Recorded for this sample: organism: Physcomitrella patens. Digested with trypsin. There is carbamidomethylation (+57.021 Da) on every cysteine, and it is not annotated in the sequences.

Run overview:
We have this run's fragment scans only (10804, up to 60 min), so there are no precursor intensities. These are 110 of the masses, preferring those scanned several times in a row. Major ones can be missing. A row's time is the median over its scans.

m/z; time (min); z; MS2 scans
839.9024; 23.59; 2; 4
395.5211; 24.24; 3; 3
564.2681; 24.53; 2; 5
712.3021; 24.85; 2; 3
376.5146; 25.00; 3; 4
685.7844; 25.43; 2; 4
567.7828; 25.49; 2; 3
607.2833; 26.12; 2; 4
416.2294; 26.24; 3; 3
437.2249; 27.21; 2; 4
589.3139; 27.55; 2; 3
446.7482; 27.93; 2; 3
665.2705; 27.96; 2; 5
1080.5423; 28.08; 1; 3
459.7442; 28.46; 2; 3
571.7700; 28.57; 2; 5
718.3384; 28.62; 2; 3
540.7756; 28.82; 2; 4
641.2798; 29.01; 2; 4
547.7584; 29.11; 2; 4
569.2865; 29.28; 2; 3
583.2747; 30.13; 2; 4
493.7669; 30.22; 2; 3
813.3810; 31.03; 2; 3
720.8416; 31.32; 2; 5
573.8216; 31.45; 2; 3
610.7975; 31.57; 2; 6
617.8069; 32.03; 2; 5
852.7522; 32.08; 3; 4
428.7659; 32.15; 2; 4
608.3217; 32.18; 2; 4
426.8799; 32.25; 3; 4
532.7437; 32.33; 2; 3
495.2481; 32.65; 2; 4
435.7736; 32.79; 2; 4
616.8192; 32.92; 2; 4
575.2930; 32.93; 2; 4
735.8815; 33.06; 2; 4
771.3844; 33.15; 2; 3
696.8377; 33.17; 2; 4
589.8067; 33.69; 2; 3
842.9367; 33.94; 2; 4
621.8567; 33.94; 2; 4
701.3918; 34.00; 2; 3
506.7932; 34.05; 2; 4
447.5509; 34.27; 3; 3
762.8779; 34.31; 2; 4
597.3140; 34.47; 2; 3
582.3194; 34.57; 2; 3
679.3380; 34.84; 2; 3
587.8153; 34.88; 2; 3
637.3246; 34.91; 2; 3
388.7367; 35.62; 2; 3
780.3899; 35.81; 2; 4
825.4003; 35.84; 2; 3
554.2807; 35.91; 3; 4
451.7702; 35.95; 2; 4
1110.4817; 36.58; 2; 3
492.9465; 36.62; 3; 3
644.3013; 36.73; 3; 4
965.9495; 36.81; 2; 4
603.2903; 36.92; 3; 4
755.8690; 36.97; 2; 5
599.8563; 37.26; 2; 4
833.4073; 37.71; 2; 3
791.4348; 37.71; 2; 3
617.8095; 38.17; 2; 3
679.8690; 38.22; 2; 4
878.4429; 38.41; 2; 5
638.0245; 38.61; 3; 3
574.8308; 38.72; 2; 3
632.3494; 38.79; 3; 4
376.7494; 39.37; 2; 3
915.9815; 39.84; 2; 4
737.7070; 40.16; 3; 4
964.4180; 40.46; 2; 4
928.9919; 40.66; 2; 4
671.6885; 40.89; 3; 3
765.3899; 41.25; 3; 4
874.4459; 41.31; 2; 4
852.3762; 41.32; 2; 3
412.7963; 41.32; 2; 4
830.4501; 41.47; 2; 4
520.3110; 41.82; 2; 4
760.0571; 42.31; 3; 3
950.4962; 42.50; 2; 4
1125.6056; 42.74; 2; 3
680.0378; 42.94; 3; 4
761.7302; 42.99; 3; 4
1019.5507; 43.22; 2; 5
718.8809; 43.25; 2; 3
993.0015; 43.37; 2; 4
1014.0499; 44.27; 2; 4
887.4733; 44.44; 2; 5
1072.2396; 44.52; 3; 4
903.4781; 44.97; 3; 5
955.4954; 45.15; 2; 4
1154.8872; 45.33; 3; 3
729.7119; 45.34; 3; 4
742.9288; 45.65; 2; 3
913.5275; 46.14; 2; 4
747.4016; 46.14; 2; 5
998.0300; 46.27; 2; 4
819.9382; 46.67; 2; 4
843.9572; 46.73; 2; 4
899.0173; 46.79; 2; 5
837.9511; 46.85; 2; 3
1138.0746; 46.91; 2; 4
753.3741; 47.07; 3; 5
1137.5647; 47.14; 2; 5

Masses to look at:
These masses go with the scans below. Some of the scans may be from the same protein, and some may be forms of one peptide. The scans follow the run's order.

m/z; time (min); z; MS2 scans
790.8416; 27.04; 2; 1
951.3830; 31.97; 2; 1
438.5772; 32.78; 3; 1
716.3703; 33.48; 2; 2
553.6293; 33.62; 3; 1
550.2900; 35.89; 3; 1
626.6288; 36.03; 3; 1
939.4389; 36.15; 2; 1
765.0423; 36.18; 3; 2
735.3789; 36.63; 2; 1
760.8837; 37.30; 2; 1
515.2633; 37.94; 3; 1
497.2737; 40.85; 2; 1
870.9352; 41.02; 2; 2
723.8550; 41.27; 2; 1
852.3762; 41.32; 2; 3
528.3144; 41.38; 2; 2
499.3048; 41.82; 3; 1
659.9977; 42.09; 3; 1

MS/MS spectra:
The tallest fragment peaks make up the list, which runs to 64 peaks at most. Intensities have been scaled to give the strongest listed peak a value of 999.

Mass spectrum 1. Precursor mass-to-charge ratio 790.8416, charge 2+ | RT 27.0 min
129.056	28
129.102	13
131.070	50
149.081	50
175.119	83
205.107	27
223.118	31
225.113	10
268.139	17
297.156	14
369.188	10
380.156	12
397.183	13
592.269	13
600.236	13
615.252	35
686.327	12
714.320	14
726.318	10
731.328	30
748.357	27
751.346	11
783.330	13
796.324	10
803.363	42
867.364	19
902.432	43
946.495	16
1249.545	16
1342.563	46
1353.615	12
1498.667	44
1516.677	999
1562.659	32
Peak annotations: no assignments
Proposed peptide: unassigned

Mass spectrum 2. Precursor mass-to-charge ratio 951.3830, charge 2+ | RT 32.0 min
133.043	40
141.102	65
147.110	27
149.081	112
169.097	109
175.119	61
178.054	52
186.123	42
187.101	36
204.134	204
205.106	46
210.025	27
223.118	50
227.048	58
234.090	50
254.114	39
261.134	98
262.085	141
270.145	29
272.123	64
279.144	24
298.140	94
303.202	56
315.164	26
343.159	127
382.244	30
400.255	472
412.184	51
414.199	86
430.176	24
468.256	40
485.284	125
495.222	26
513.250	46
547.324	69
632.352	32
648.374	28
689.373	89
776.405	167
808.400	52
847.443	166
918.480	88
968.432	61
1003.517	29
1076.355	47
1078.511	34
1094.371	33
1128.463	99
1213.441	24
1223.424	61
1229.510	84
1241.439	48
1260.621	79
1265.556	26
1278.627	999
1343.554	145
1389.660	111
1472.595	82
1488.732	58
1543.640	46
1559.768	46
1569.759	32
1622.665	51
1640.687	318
Peak annotations: 133.043 imm(C(cam)), 186.123 y2-H2O, 204.134 y2, 234.090 a2, 262.085 b2, 298.140 internal-PAE, 303.202 y3, 382.244 y4-H2O, 400.255 y4, 412.184 internal-PAEN, 430.176 b4, 547.324 y5, 648.374 y6, 808.400 y7, 968.432 y8, 1076.355 b9-H2O, 1094.371 b9, 1128.463 y9, 1229.510 y10, 1343.554 y11, 1472.595 y12, 1543.640 y13, 1622.665 y14-H2O, 1640.687 y14
Proposed peptide: TCPAENTCCCTFPVGK (confident)
Protein: Granulins domain-containing protein (LOC112296134, A9TQW9, Physcomitrium patens)

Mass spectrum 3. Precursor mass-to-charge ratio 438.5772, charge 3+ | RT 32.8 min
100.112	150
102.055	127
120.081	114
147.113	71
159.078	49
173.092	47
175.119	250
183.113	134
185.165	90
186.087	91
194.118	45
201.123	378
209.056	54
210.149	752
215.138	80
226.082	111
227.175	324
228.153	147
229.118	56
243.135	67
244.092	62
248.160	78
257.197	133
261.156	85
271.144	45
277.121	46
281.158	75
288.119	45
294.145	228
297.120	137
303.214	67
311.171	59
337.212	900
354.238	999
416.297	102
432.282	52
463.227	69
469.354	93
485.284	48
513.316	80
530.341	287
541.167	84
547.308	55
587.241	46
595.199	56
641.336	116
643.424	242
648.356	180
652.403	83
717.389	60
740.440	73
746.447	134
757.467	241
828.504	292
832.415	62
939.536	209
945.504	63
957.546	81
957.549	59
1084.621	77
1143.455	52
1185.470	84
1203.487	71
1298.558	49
Peak annotations: 102.055 a1, 175.119 y1, 226.082 b2-H2O, 244.092 b2, 303.214 y2, 416.297 y3, 513.316 y4-NH3, 530.341 y4, 643.424 y5, 740.440 y6-NH3, 757.467 y6, 828.504 y7, 939.536 y8-H2O, 957.546 y8
Proposed peptide: ENIEANLNLKR (confident)
Protein: ATP synthase epsilon chain, chloroplastic (atpE, Q6YXR2, Physcomitrium patens)

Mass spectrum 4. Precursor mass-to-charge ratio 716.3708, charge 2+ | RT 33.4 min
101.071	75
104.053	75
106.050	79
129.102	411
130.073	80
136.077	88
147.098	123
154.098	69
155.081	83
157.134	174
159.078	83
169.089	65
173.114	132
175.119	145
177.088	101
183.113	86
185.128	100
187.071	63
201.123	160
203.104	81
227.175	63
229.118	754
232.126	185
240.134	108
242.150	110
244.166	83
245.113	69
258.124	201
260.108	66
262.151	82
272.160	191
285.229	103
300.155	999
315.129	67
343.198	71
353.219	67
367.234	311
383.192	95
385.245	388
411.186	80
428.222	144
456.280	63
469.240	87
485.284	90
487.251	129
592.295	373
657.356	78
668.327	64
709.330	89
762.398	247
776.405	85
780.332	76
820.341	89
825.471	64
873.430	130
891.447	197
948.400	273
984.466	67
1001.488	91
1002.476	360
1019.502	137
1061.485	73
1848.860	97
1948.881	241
Peak annotations: 101.071 imm(Q), 106.050 y1, 157.134 internal-AI-CO, 159.078 y2-H2O, 177.088 y2, 185.128 internal-AI, 187.071 internal-DA, 201.123 a2, 229.118 b2, 242.150 internal-IQ, 272.160 a3, 300.155 b3, 315.129 internal-QEG, 592.295 y6, 762.398 y8, 873.430 y9-H2O, 891.447 y9, 1001.488 y10-H2O, 1002.476 y10-NH3, 1019.502 y10
Proposed peptide: LDAIQEGIKEGTAS (confident)
Protein: ATP synthase epsilon chain, chloroplastic (atpE, Q6YXR2, Physcomitrium patens)

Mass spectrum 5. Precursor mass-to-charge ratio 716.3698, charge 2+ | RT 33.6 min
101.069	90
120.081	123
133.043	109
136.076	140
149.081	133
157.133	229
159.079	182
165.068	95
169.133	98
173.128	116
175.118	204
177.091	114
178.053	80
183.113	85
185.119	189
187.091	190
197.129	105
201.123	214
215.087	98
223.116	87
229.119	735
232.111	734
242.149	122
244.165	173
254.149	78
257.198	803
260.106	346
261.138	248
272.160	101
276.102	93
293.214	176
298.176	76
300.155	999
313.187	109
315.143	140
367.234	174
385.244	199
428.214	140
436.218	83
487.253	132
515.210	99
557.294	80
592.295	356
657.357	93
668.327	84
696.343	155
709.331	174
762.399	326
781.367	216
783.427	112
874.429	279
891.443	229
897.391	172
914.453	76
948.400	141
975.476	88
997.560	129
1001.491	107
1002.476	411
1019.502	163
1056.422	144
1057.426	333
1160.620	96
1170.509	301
Same precursor as scan 4 and at about the same time. Recurring here: that scan's b2, b3, y6, y8, y9 and y10.
Peak annotations: 201.123 a2, 229.119 b2, 272.160 a3, 300.155 b3, 313.187 internal-AIQ, 428.214 internal-DAIQ, 592.295 y6, 762.399 y8, 891.443 y9, 1001.491 y10-H2O, 1002.476 y10-NH3, 1019.502 y10
Proposed peptide: LDAIQEGIKEGTAS (probable)
Protein: ATP synthase epsilon chain, chloroplastic (atpE, Q6YXR2, Physcomitrium patens)

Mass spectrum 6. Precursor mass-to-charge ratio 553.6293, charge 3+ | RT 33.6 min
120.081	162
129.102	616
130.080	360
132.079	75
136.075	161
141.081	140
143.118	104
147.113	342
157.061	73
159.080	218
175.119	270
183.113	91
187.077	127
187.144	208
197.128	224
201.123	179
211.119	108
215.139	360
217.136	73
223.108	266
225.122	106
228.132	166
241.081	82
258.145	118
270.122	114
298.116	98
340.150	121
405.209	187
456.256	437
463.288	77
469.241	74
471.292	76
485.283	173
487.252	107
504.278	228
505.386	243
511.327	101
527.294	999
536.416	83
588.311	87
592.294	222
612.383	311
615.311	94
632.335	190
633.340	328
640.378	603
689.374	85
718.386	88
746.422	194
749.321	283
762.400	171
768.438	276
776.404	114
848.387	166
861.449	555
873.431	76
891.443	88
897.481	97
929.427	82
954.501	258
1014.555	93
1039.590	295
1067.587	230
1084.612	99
Compared with scan 4, this peptide measures about 227.14 Da heavier. The peaks in common include that scan's y6, y8 and y9. Moved by the same mass: scan 4's b2 to 456.256 (b4 here), b3 to 527.294 (b5 here).
Peak annotations: 211.119 b2-NH3, 456.256 b4, 469.241 b9-NH3^2, 527.294 b5, 592.294 y6, 612.383 a6, 640.378 b6, 762.400 y8, 768.438 b7, 873.431 y9-H2O, 891.443 y9, 897.481 b8, 954.501 b9, 1039.590 a10, 1067.587 b10
Proposed peptide: ARLDAIQEGIKEGTAS (probable)
Protein: ATP synthase epsilon chain, chloroplastic (atpE, Q6YXR2, Physcomitrium patens)

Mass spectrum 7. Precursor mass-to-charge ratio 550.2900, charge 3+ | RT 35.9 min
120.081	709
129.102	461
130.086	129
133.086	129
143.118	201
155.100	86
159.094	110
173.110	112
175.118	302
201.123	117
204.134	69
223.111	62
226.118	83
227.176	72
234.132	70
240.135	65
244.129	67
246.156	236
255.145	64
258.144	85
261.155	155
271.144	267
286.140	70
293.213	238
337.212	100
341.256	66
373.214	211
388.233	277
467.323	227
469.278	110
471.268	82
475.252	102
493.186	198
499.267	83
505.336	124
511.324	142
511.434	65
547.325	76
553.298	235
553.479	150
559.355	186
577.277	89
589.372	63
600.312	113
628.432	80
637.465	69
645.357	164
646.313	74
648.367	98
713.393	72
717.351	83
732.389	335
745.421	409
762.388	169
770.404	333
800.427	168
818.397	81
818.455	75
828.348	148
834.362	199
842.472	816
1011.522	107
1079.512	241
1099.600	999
Peak annotations: 120.081 imm(F), 129.102 y1-H2O, 130.086 y1-NH3, 244.129 y2-NH3, 261.155 y2, 341.256 b3, 475.252 y4, 645.357 y6, 732.389 y7, 770.404 b7
Proposed peptide: KVLAENDFSGLDVNK (probable)
Protein: Ribosome biogenesis regulatory protein (LOC112280370, A9TBA8, Physcomitrium patens)

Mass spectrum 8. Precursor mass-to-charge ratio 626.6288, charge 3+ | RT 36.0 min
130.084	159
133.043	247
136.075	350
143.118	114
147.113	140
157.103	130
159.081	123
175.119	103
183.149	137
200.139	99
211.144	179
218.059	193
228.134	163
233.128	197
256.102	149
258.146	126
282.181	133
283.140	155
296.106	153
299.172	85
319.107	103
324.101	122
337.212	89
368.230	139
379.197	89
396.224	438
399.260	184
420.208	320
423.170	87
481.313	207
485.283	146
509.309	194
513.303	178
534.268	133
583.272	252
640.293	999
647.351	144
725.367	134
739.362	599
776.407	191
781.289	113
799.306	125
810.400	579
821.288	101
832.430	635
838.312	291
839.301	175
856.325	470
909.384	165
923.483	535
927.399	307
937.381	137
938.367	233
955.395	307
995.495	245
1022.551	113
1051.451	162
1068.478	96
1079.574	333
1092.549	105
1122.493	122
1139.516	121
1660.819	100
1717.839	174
Peak annotations: 130.084 y1-NH3, 133.043 a1, 136.075 imm(Y), 147.113 y1, 218.059 b2, 228.134 internal-AVG, 258.146 y2-H2O, 319.107 b3, 420.208 y4, 583.272 y5, 640.293 y6, 739.362 y7, 781.289 b7-H2O, 799.306 b7, 810.400 y8, 838.312 b8-H2O, 856.325 b8, 923.483 y9, 927.399 a9, 937.381 b9-H2O, 955.395 b9, 1022.551 y10, 1068.478 b10, 1079.574 y11, 1139.516 b11, 1660.819 y16, 1717.839 y17
Proposed peptide: CGTDLDHGVLAVGYGSEK (confident)
Protein: Granulins domain-containing protein (LOC112296134, A9TQW9, Physcomitrium patens)

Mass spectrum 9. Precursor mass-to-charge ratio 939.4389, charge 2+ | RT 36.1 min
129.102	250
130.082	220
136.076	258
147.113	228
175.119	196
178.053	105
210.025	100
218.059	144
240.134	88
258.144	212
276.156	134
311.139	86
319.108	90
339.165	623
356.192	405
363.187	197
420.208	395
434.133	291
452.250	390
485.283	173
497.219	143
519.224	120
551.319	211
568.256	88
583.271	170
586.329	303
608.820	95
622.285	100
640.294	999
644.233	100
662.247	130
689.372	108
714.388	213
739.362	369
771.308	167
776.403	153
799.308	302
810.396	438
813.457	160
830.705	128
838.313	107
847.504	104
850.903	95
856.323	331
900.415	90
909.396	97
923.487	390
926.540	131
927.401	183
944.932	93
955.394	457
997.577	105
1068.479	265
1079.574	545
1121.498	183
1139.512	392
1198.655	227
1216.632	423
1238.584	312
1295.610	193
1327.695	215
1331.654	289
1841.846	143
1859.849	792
Same neutral mass as scan 8, in a different charge state and at about the same time. Recurring here: scan 8's y1, y4, y5, y6, y7, y8, y9 and y11.
Peak annotations: 129.102 y1-H2O, 136.076 imm(Y), 147.113 y1, 218.059 b2, 258.144 y2-H2O, 276.156 y2, 319.108 b3, 363.187 y3, 420.208 y4, 434.133 b4, 583.271 y5, 608.820 y12^2, 622.285 y6-H2O, 640.294 y6, 644.233 b6-H2O, 662.247 b6, 739.362 y7, 771.308 a7, 799.308 b7, 810.396 y8, 838.313 b8-H2O, 850.903 y17-NH3^2, 856.323 b8, 923.487 y9, 927.401 a9, 955.394 b9, 1068.479 b10, 1079.574 y11, 1121.498 b11-H2O, 1139.512 b11, 1216.632 y12, 1238.584 b12, 1295.610 b13, 1331.654 y13
Proposed peptide: CGTDLDHGVLAVGYGSEK (confident)
Protein: Granulins domain-containing protein (LOC112296134, A9TQW9, Physcomitrium patens)

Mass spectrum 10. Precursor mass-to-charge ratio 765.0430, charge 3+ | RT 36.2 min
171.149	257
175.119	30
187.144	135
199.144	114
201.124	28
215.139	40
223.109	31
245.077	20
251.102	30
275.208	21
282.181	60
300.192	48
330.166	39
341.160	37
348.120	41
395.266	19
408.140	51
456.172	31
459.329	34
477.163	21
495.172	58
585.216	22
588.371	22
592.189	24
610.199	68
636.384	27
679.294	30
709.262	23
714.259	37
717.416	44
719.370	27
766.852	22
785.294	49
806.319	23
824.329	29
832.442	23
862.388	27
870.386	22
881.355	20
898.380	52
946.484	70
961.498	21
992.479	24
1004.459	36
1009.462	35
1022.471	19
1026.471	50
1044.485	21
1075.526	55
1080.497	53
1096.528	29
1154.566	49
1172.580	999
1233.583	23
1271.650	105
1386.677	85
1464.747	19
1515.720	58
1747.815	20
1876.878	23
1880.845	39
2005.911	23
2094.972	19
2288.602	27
Peak annotations: 171.149 a2, 187.144 internal-TI-CO, 199.144 b2, 201.124 internal-VT, 215.139 internal-TI, 223.109 internal-SY-CO, 245.077 internal-ED, 251.102 internal-SY, 275.208 y2, 282.181 b3-H2O, 300.192 b3, 330.166 internal-TID, 395.266 b4-H2O, 408.140 internal-YED, 456.172 internal-PEND, 459.329 y4, 495.172 internal-DSYE, 585.216 internal-PENDE, 588.371 y5, 714.259 internal-PENDEE, 717.416 y6, 832.442 y7, 946.484 y8, 1004.459 b9-H2O, 1022.471 b9, 1075.526 y9, 1154.566 y10-H2O, 1172.580 y10, 1271.650 y11, 1386.677 y12, 1515.720 y13, 1747.815 y15-H2O, 1880.845 y16, 2094.972 y18
Proposed peptide: VVTIDSYEDVPENDEEALKK (confident)
Protein: Granulins domain-containing protein (LOC112296134, A9TQW9, Physcomitrium patens)

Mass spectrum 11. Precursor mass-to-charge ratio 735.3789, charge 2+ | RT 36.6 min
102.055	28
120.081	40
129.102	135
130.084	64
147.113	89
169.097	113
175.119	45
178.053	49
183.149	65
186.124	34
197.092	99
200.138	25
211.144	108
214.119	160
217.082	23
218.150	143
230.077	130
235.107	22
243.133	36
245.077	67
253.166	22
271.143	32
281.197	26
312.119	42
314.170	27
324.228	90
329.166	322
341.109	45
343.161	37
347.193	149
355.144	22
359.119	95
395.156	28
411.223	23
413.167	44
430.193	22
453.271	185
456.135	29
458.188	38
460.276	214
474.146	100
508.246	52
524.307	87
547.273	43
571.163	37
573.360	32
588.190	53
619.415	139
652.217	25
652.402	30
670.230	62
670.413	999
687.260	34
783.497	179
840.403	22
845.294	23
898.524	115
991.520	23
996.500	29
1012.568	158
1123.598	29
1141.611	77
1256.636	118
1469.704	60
Peak annotations: 102.055 imm(E), 129.102 y1-H2O, 130.084 y1-NH3, 147.113 y1, 183.149 internal-IP-CO, 186.124 a2, 197.092 b2-NH3, 200.138 y2-H2O, 211.144 internal-IP, 214.119 b2, 217.082 internal-DE-CO, 218.150 y2, 230.077 internal-ND, 243.133 internal-IE, 245.077 internal-DE, 312.119 b3-NH3, 314.170 internal-IEA, 324.228 internal-IPI, 341.109 internal-NDE-H2O, 343.161 internal-NDI, 347.193 y3, 359.119 internal-NDE, 430.193 a4, 453.271 internal-PIIE, 458.188 b4, 460.276 y4, 474.146 internal-DEND, 524.307 internal-PIIEA, 573.360 y5, 652.402 y6-H2O, 670.230 b6-NH3, 670.413 y6, 687.260 b6, 783.497 y7, 898.524 y8, 1012.568 y9, 1123.598 y10-H2O, 1141.611 y10, 1256.636 y11
Proposed peptide: VNDENDIPIIEAK (confident)
Protein: Ribosome biogenesis regulatory protein (LOC112280370, A9TBA8, Physcomitrium patens)

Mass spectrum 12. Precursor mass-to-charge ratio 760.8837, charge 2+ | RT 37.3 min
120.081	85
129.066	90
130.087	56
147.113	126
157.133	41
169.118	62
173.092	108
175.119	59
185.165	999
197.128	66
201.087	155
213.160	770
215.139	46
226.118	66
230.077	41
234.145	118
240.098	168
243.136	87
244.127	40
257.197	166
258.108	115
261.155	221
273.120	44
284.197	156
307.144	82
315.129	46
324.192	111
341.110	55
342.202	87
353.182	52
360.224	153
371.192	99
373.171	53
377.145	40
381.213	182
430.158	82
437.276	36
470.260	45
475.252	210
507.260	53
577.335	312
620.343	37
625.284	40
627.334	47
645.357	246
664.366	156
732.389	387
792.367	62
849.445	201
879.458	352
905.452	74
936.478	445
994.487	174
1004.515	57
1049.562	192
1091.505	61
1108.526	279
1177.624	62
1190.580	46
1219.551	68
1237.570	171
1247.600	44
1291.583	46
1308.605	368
Relative to scan 7, this peptide measures about 128.10 Da lighter. Shared peaks include that scan's y2, y4, y6 and y7. Shifted by that mass: scan 7's b3 to 213.160 (b2 here).
Peak annotations: 120.081 imm(F), 130.087 y1-NH3, 147.113 y1, 173.092 internal-AE-CO, 185.165 a2, 201.087 internal-AE, 213.160 b2, 230.077 internal-ND, 244.127 y2-NH3, 261.155 y2, 284.197 b3, 315.129 internal-AEN, 360.224 y3, 373.171 internal-SGLD, 377.145 internal-NDF, 430.158 internal-AEND, 475.252 y4, 625.284 b6-NH3, 645.357 y6, 732.389 y7, 879.458 y8, 994.487 y9, 1091.505 y10-NH3, 1108.526 y10, 1219.551 y11-H2O, 1237.570 y11, 1291.583 y12-NH3, 1308.605 y12
Proposed peptide: VLAENDFSGLDVNK (confident)
Protein: Ribosome biogenesis regulatory protein (LOC112280370, A9TBA8, Physcomitrium patens)
Probably mixed in: VLEQLSGQSPVFSK [z=2] - 234.145 y2, 342.202 b3, 381.213 y3, 470.260 b4, 577.335 y5, 664.366 y6, 849.445 y8, 936.478 y9, 1049.562 y10, 1177.624 y11

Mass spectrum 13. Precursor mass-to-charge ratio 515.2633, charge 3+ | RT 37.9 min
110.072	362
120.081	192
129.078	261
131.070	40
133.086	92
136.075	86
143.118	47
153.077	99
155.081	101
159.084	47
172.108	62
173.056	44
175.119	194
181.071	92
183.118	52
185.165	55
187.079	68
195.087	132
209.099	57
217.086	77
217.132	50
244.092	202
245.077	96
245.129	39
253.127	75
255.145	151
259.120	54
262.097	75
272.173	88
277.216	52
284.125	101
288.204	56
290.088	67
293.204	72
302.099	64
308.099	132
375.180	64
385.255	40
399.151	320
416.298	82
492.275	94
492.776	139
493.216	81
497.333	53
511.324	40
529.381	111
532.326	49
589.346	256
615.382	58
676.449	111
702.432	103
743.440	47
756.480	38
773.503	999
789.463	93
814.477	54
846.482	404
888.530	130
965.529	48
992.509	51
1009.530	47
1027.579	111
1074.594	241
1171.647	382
Peak annotations: 120.081 imm(F), 175.119 y1, 244.092 b3, 284.125 internal-EPG, 288.204 y2, 302.099 internal-GDE, 399.151 internal-GDEP, 416.298 y3, 529.381 y4, 676.449 y5, 756.480 y6-NH3, 773.503 y6, 888.530 y7, 1074.594 y9, 1171.647 y10
Proposed peptide: AGDEPGEDPFLKLR (confident)
Protein: Ribosome biogenesis regulatory protein (LOC112280370, A9TBA8, Physcomitrium patens)

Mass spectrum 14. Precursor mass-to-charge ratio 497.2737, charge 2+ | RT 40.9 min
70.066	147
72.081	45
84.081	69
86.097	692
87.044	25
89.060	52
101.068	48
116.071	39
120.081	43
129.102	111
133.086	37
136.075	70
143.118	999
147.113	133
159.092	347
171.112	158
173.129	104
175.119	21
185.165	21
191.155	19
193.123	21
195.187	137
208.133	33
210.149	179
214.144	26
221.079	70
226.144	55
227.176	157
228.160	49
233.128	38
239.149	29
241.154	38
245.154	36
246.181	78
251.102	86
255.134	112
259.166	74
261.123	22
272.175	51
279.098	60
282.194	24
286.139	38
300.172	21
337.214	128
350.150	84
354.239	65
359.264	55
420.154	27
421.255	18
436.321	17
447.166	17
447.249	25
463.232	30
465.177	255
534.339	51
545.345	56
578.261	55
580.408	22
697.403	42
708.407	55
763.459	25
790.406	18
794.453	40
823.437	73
Peak annotations: 72.081 imm(V), 84.081 imm(K-NH3), 86.097 imm(L/I), 129.102 y1-H2O, 136.075 imm(Y), 143.118 a2, 147.113 y1, 159.092 imm(W), 171.112 b2, 246.181 y2, 251.102 internal-DY-CO, 272.175 internal-WI-CO, 279.098 internal-DY, 286.139 b3, 300.172 internal-WI, 350.150 internal-YW, 359.264 y3, 463.232 internal-YWI, 465.177 internal-DYW, 545.345 y4, 578.261 internal-LDYW, 708.407 y5, 823.437 y6
Proposed peptide: GLDYWIVK (confident)
Protein: Granulins domain-containing protein (LOC112296134, A9TQW9, Physcomitrium patens)
Probably mixed in: TVPYLFVR [z=2] - 175.119 y1, 421.255 y3, 534.339 y4, 697.403 y5, 794.453 y6

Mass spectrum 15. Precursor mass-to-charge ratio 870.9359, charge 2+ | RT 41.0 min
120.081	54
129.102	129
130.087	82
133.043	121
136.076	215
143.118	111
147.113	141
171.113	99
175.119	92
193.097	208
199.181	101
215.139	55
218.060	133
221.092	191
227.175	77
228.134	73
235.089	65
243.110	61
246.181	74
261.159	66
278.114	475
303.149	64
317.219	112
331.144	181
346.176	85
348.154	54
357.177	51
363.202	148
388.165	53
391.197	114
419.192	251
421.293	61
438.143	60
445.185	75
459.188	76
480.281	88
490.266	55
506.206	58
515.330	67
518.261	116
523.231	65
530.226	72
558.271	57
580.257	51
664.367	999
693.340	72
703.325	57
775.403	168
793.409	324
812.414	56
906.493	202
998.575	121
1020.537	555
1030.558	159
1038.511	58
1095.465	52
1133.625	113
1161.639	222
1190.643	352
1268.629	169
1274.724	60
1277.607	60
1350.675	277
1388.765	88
Peak annotations: 129.102 y1-H2O, 130.087 y1-NH3, 133.043 imm(C(cam)), 136.076 imm(Y), 143.118 internal-GL-CO, 147.113 y1, 171.113 internal-GL, 193.097 a2, 218.060 internal-CG, 221.092 b2, 228.134 internal-IN, 246.181 y2, 278.114 b3, 317.219 y3, 331.144 internal-GLC, 348.154 internal-PSY, 357.177 internal-NIE, 363.202 a4, 388.165 internal-GLCG, 391.197 b4, 419.192 internal-PSYA, 445.185 internal-CGIN, 480.281 y4, 518.261 internal-PSYAV, 664.367 y6, 703.325 b7-H2O, 775.403 y7-H2O, 793.409 y7, 906.493 y8, 1020.537 y9, 1133.625 y10, 1190.643 y11, 1350.675 y12
Proposed peptide: GYGLCGINIEPSYAVK (confident)
Protein: Granulins domain-containing protein (LOC112296134, A9TQW9, Physcomitrium patens)

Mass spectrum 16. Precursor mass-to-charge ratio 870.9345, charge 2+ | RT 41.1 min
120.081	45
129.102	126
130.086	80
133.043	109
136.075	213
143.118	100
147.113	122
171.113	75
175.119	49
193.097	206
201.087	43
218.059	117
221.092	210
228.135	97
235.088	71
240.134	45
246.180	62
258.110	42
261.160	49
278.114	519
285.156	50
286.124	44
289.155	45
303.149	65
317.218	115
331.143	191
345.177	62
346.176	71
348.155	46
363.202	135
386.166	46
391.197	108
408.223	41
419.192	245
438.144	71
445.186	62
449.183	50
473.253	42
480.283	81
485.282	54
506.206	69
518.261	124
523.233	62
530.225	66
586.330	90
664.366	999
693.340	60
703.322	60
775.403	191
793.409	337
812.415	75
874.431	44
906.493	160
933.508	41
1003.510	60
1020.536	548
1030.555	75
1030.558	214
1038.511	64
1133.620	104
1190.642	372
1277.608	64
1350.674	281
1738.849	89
The same precursor as scan 15 and at about the same time. Shared peaks include that scan's y4, y6, y7, y8, y9, y10, y11 and y12.
Peak annotations: 129.102 y1-H2O, 130.086 y1-NH3, 133.043 imm(C(cam)), 136.075 imm(Y), 143.118 internal-GL-CO, 147.113 y1, 171.113 internal-GL, 193.097 a2, 218.059 internal-CG, 221.092 b2, 228.135 internal-IN, 246.180 y2, 278.114 b3, 285.156 internal-GIN, 317.218 y3, 331.143 internal-GLC, 348.155 internal-PSY, 363.202 a4, 391.197 b4, 419.192 internal-PSYA, 445.186 internal-CGIN, 480.283 y4, 518.261 internal-PSYAV, 664.366 y6, 703.322 b7-H2O, 775.403 y7-H2O, 793.409 y7, 906.493 y8, 1003.510 y9-NH3, 1020.536 y9, 1133.620 y10, 1190.642 y11, 1350.674 y12
Proposed peptide: GYGLCGINIEPSYAVK (confident)
Protein: Granulins domain-containing protein (LOC112296134, A9TQW9, Physcomitrium patens)

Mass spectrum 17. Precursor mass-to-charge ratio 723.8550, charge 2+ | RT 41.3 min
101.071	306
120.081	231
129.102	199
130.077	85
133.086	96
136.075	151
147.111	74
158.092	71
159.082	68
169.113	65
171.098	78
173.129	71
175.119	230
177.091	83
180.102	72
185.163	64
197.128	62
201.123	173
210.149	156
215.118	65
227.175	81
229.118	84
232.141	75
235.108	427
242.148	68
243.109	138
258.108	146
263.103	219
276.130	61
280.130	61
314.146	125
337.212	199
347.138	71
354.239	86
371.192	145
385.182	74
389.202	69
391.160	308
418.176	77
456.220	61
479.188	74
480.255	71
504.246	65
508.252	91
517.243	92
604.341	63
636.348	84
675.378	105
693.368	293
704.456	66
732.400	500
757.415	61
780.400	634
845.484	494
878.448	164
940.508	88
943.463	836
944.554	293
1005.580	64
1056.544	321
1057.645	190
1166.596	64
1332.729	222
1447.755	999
Peak annotations: 101.071 imm(Q), 120.081 imm(F), 136.075 imm(Y), 158.092 y1-NH3, 175.119 y1, 232.141 y2, 235.108 a2, 263.103 b2, 391.160 b3, 480.255 y4, 504.246 b4, 636.348 y6, 693.368 y7, 780.400 y8, 943.463 y9, 1056.544 y10, 1166.596 y11-H2O
Proposed peptide: DFQLYSGGVFTGR (confident)
Protein: Granulins domain-containing protein (LOC112296134, A9TQW9, Physcomitrium patens)

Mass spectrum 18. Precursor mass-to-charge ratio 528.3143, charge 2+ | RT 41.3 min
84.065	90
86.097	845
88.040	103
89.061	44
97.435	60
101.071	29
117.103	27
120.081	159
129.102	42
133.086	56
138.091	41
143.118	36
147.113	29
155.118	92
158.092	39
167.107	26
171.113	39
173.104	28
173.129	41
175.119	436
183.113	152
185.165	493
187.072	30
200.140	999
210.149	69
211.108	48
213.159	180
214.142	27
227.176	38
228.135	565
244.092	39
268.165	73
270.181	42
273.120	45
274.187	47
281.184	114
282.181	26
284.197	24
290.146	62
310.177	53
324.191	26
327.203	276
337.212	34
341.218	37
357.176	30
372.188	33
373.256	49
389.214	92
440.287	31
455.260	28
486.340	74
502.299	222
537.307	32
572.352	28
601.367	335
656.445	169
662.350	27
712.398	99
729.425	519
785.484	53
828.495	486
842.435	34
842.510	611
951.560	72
Peak annotations: 86.097 imm(L/I), 88.040 imm(D), 101.071 imm(Q), 158.092 y1-NH3, 175.119 y1, 200.140 a2, 211.108 b2-NH3, 228.135 b2, 273.120 y2-NH3, 290.146 y2, 310.177 b3-NH3, 327.203 b3, 341.218 internal-LVQ, 372.188 y3-NH3, 389.214 y3, 440.287 internal-LVQV, 455.260 b4, 502.299 y4, 537.307 b5-NH3, 601.367 y5, 712.398 y6-NH3, 729.425 y6, 828.495 y7
Proposed peptide: NLVQVLVDR (confident)
Protein: Ribosome biogenesis regulatory protein (LOC112280370, A9TBA8, Physcomitrium patens)
Probably mixed in: VLGEGLLVVR [z=2] - 213.159 b2, 270.181 b3, 274.187 y2, 373.256 y3, 486.340 y4, 656.445 y6, 785.484 y7, 842.510 y8

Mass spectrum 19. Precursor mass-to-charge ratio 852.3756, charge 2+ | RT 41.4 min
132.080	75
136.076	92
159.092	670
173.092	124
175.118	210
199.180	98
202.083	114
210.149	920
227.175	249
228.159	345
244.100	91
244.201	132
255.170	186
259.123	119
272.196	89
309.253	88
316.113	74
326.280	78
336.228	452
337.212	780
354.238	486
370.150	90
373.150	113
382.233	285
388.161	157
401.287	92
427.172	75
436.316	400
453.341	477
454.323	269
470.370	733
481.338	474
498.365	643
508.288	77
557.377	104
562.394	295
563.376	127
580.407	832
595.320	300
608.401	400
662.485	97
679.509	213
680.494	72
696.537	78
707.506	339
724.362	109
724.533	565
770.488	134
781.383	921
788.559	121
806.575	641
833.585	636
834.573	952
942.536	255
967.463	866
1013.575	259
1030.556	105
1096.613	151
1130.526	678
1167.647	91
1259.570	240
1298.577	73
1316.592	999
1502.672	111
Peak annotations: 136.076 imm(Y), 159.092 imm(W), 175.118 y1, 202.083 b2, 370.150 b3-H2O, 373.150 internal-WGE, 388.161 b3, 427.172 b4-H2O, 508.288 y4, 595.320 y5, 724.362 y6, 781.383 y7, 967.463 y8, 1130.526 y9, 1259.570 y10, 1298.577 y11-H2O, 1316.592 y11, 1502.672 y12
Proposed peptide: NSWGEYWGESGYLR (confident)
Protein: Granulins domain-containing protein (LOC112296134, A9TQW9, Physcomitrium patens)
Probably mixed in: LLDEAM(ox)AGDNVGVLLR [z=2] - 227.175 b2, 401.287 y3, 557.377 y5, 770.488 y7, 942.536 y9, 1013.575 y10

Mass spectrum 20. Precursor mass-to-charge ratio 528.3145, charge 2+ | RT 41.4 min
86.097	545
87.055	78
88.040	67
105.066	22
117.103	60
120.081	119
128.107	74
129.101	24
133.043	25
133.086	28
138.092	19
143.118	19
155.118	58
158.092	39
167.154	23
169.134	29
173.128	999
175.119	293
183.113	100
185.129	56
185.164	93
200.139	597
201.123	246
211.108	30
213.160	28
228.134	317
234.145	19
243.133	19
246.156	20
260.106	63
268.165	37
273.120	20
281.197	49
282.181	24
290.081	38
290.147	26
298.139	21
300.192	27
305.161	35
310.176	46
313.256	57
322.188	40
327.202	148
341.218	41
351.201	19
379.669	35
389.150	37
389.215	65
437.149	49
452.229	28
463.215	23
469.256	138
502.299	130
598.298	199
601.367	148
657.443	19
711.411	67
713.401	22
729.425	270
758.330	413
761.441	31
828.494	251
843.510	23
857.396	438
Same precursor as scan 18 and at about the same time. Recurring here: scan 18's b3, y1, y2, y3, y4, y5, y6 and y7.
Peak annotations: 86.097 imm(L/I), 87.055 a1, 88.040 imm(D), 158.092 y1-NH3, 175.119 y1, 185.164 internal-LV-CO, 200.139 a2, 211.108 b2-NH3, 213.160 internal-LV, 228.134 b2, 273.120 y2-NH3, 290.147 y2, 310.176 b3-NH3, 327.202 b3, 341.218 internal-LVQ, 389.215 y3, 502.299 y4, 601.367 y5, 711.411 y6-H2O, 729.425 y6, 828.494 y7
Proposed peptide: NLVQVLVDR (confident)
Protein: Ribosome biogenesis regulatory protein (LOC112280370, A9TBA8, Physcomitrium patens)

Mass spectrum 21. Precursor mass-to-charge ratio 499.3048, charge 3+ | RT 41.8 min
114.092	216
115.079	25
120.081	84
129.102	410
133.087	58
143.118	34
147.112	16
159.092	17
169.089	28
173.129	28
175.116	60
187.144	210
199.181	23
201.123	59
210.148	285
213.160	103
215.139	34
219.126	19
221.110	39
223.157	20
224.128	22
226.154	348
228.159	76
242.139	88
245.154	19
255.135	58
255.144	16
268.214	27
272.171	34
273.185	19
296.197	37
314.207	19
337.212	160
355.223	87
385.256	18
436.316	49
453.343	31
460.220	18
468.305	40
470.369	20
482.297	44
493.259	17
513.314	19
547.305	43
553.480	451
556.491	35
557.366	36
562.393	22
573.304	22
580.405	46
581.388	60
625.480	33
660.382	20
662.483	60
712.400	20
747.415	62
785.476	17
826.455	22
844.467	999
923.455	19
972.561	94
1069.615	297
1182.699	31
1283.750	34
Peak annotations: 120.081 imm(F), 213.160 b2, 255.144 y2-NH3, 272.171 y2, 296.197 b3-H2O, 314.207 b3, 385.256 y3, 460.220 internal-PSFQ, 513.314 y4, 573.304 internal-PSFQL, 660.382 y5, 747.415 y6, 826.455 y7-H2O, 844.467 y7, 972.561 y8, 1069.615 y9, 1182.699 y10, 1283.750 y11
Proposed peptide: LVTLPKPSFQLPR (confident)
Protein: Ribosome biogenesis regulatory protein (LOC112280370, A9TBA8, Physcomitrium patens)

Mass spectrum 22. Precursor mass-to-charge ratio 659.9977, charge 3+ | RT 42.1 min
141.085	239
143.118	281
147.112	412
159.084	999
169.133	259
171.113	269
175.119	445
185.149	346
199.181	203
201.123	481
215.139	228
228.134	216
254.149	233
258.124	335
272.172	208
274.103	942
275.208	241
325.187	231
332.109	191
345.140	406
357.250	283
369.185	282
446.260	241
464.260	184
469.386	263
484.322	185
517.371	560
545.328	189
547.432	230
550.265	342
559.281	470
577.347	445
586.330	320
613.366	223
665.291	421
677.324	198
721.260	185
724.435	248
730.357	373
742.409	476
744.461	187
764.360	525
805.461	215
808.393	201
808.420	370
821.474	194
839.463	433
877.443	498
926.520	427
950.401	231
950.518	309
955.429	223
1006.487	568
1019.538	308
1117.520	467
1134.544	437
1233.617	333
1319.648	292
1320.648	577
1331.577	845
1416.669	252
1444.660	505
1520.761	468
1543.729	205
Peak annotations: 147.112 y1, 274.103 b3, 275.208 y2, 345.140 b4, 550.265 y4, 665.291 y5, 764.360 y6, 808.420 y14-H2O^2, 877.443 y7, 1006.487 y8, 1117.520 y9-NH3, 1134.544 y9, 1233.617 y10, 1320.648 y11, 1520.761 y13
Proposed peptide: TGDAISLSVQELVDCDKK (confident)
Protein: Granulins domain-containing protein (LOC112296134, A9TQW9, Physcomitrium patens)

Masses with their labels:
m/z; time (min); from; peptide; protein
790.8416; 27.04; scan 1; unlabelled; -
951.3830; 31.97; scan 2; TCPAENTCCCTFPVGK; Granulins domain-containing protein (A9TQW9)
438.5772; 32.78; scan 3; ENIEANLNLKR; atpE
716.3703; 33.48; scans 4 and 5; LDAIQEGIKEGTAS; atpE
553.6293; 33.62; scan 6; ARLDAIQEGIKEGTAS; atpE
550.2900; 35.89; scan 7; KVLAENDFSGLDVNK; Ribosome biogenesis regulatory protein (A9TBA8)
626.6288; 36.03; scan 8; CGTDLDHGVLAVGYGSEK; Granulins domain-containing protein (A9TQW9)
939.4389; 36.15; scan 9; CGTDLDHGVLAVGYGSEK; Granulins domain-containing protein (A9TQW9)
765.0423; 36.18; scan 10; VVTIDSYEDVPENDEEALKK; Granulins domain-containing protein (A9TQW9)
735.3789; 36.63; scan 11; VNDENDIPIIEAK; Ribosome biogenesis regulatory protein (A9TBA8)
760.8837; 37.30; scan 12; VLAENDFSGLDVNK; Ribosome biogenesis regulatory protein (A9TBA8)
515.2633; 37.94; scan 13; AGDEPGEDPFLKLR; Ribosome biogenesis regulatory protein (A9TBA8)
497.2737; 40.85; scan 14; GLDYWIVK; Granulins domain-containing protein (A9TQW9)
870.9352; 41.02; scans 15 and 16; GYGLCGINIEPSYAVK; Granulins domain-containing protein (A9TQW9)
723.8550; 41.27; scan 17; DFQLYSGGVFTGR; Granulins domain-containing protein (A9TQW9)
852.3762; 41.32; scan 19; NSWGEYWGESGYLR; Granulins domain-containing protein (A9TQW9)
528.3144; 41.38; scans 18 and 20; NLVQVLVDR; Ribosome biogenesis regulatory protein (A9TBA8)
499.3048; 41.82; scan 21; LVTLPKPSFQLPR; Ribosome biogenesis regulatory protein (A9TBA8)
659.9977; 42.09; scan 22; TGDAISLSVQELVDCDKK; Granulins domain-containing protein (A9TQW9)

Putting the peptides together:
- Scans 2, 8, 9, 10, 14, 15, 16, 17, 19 and 22: 8 peptides of Granulins domain-containing protein (LOC112296134, A9TQW9, Physcomitrium patens). These scans cover residues 174-191, 238-257, 274-326, 336-351 and 378-393 of its 457 residues.
- Scans 3, 4, 5 and 6: 3 peptides of ATP synthase epsilon chain, chloroplastic (atpE, Q6YXR2, Physcomitrium patens). These scans cover residues 112-122 and 125-140 of its 140 residues.
- Scans 7, 11, 12, 13, 18, 20 and 21: 6 peptides of Ribosome biogenesis regulatory protein (LOC112280370, A9TBA8, Physcomitrium patens). These scans cover residues 56-64, 78-90, 138-164 and 278-292 of its 358 residues.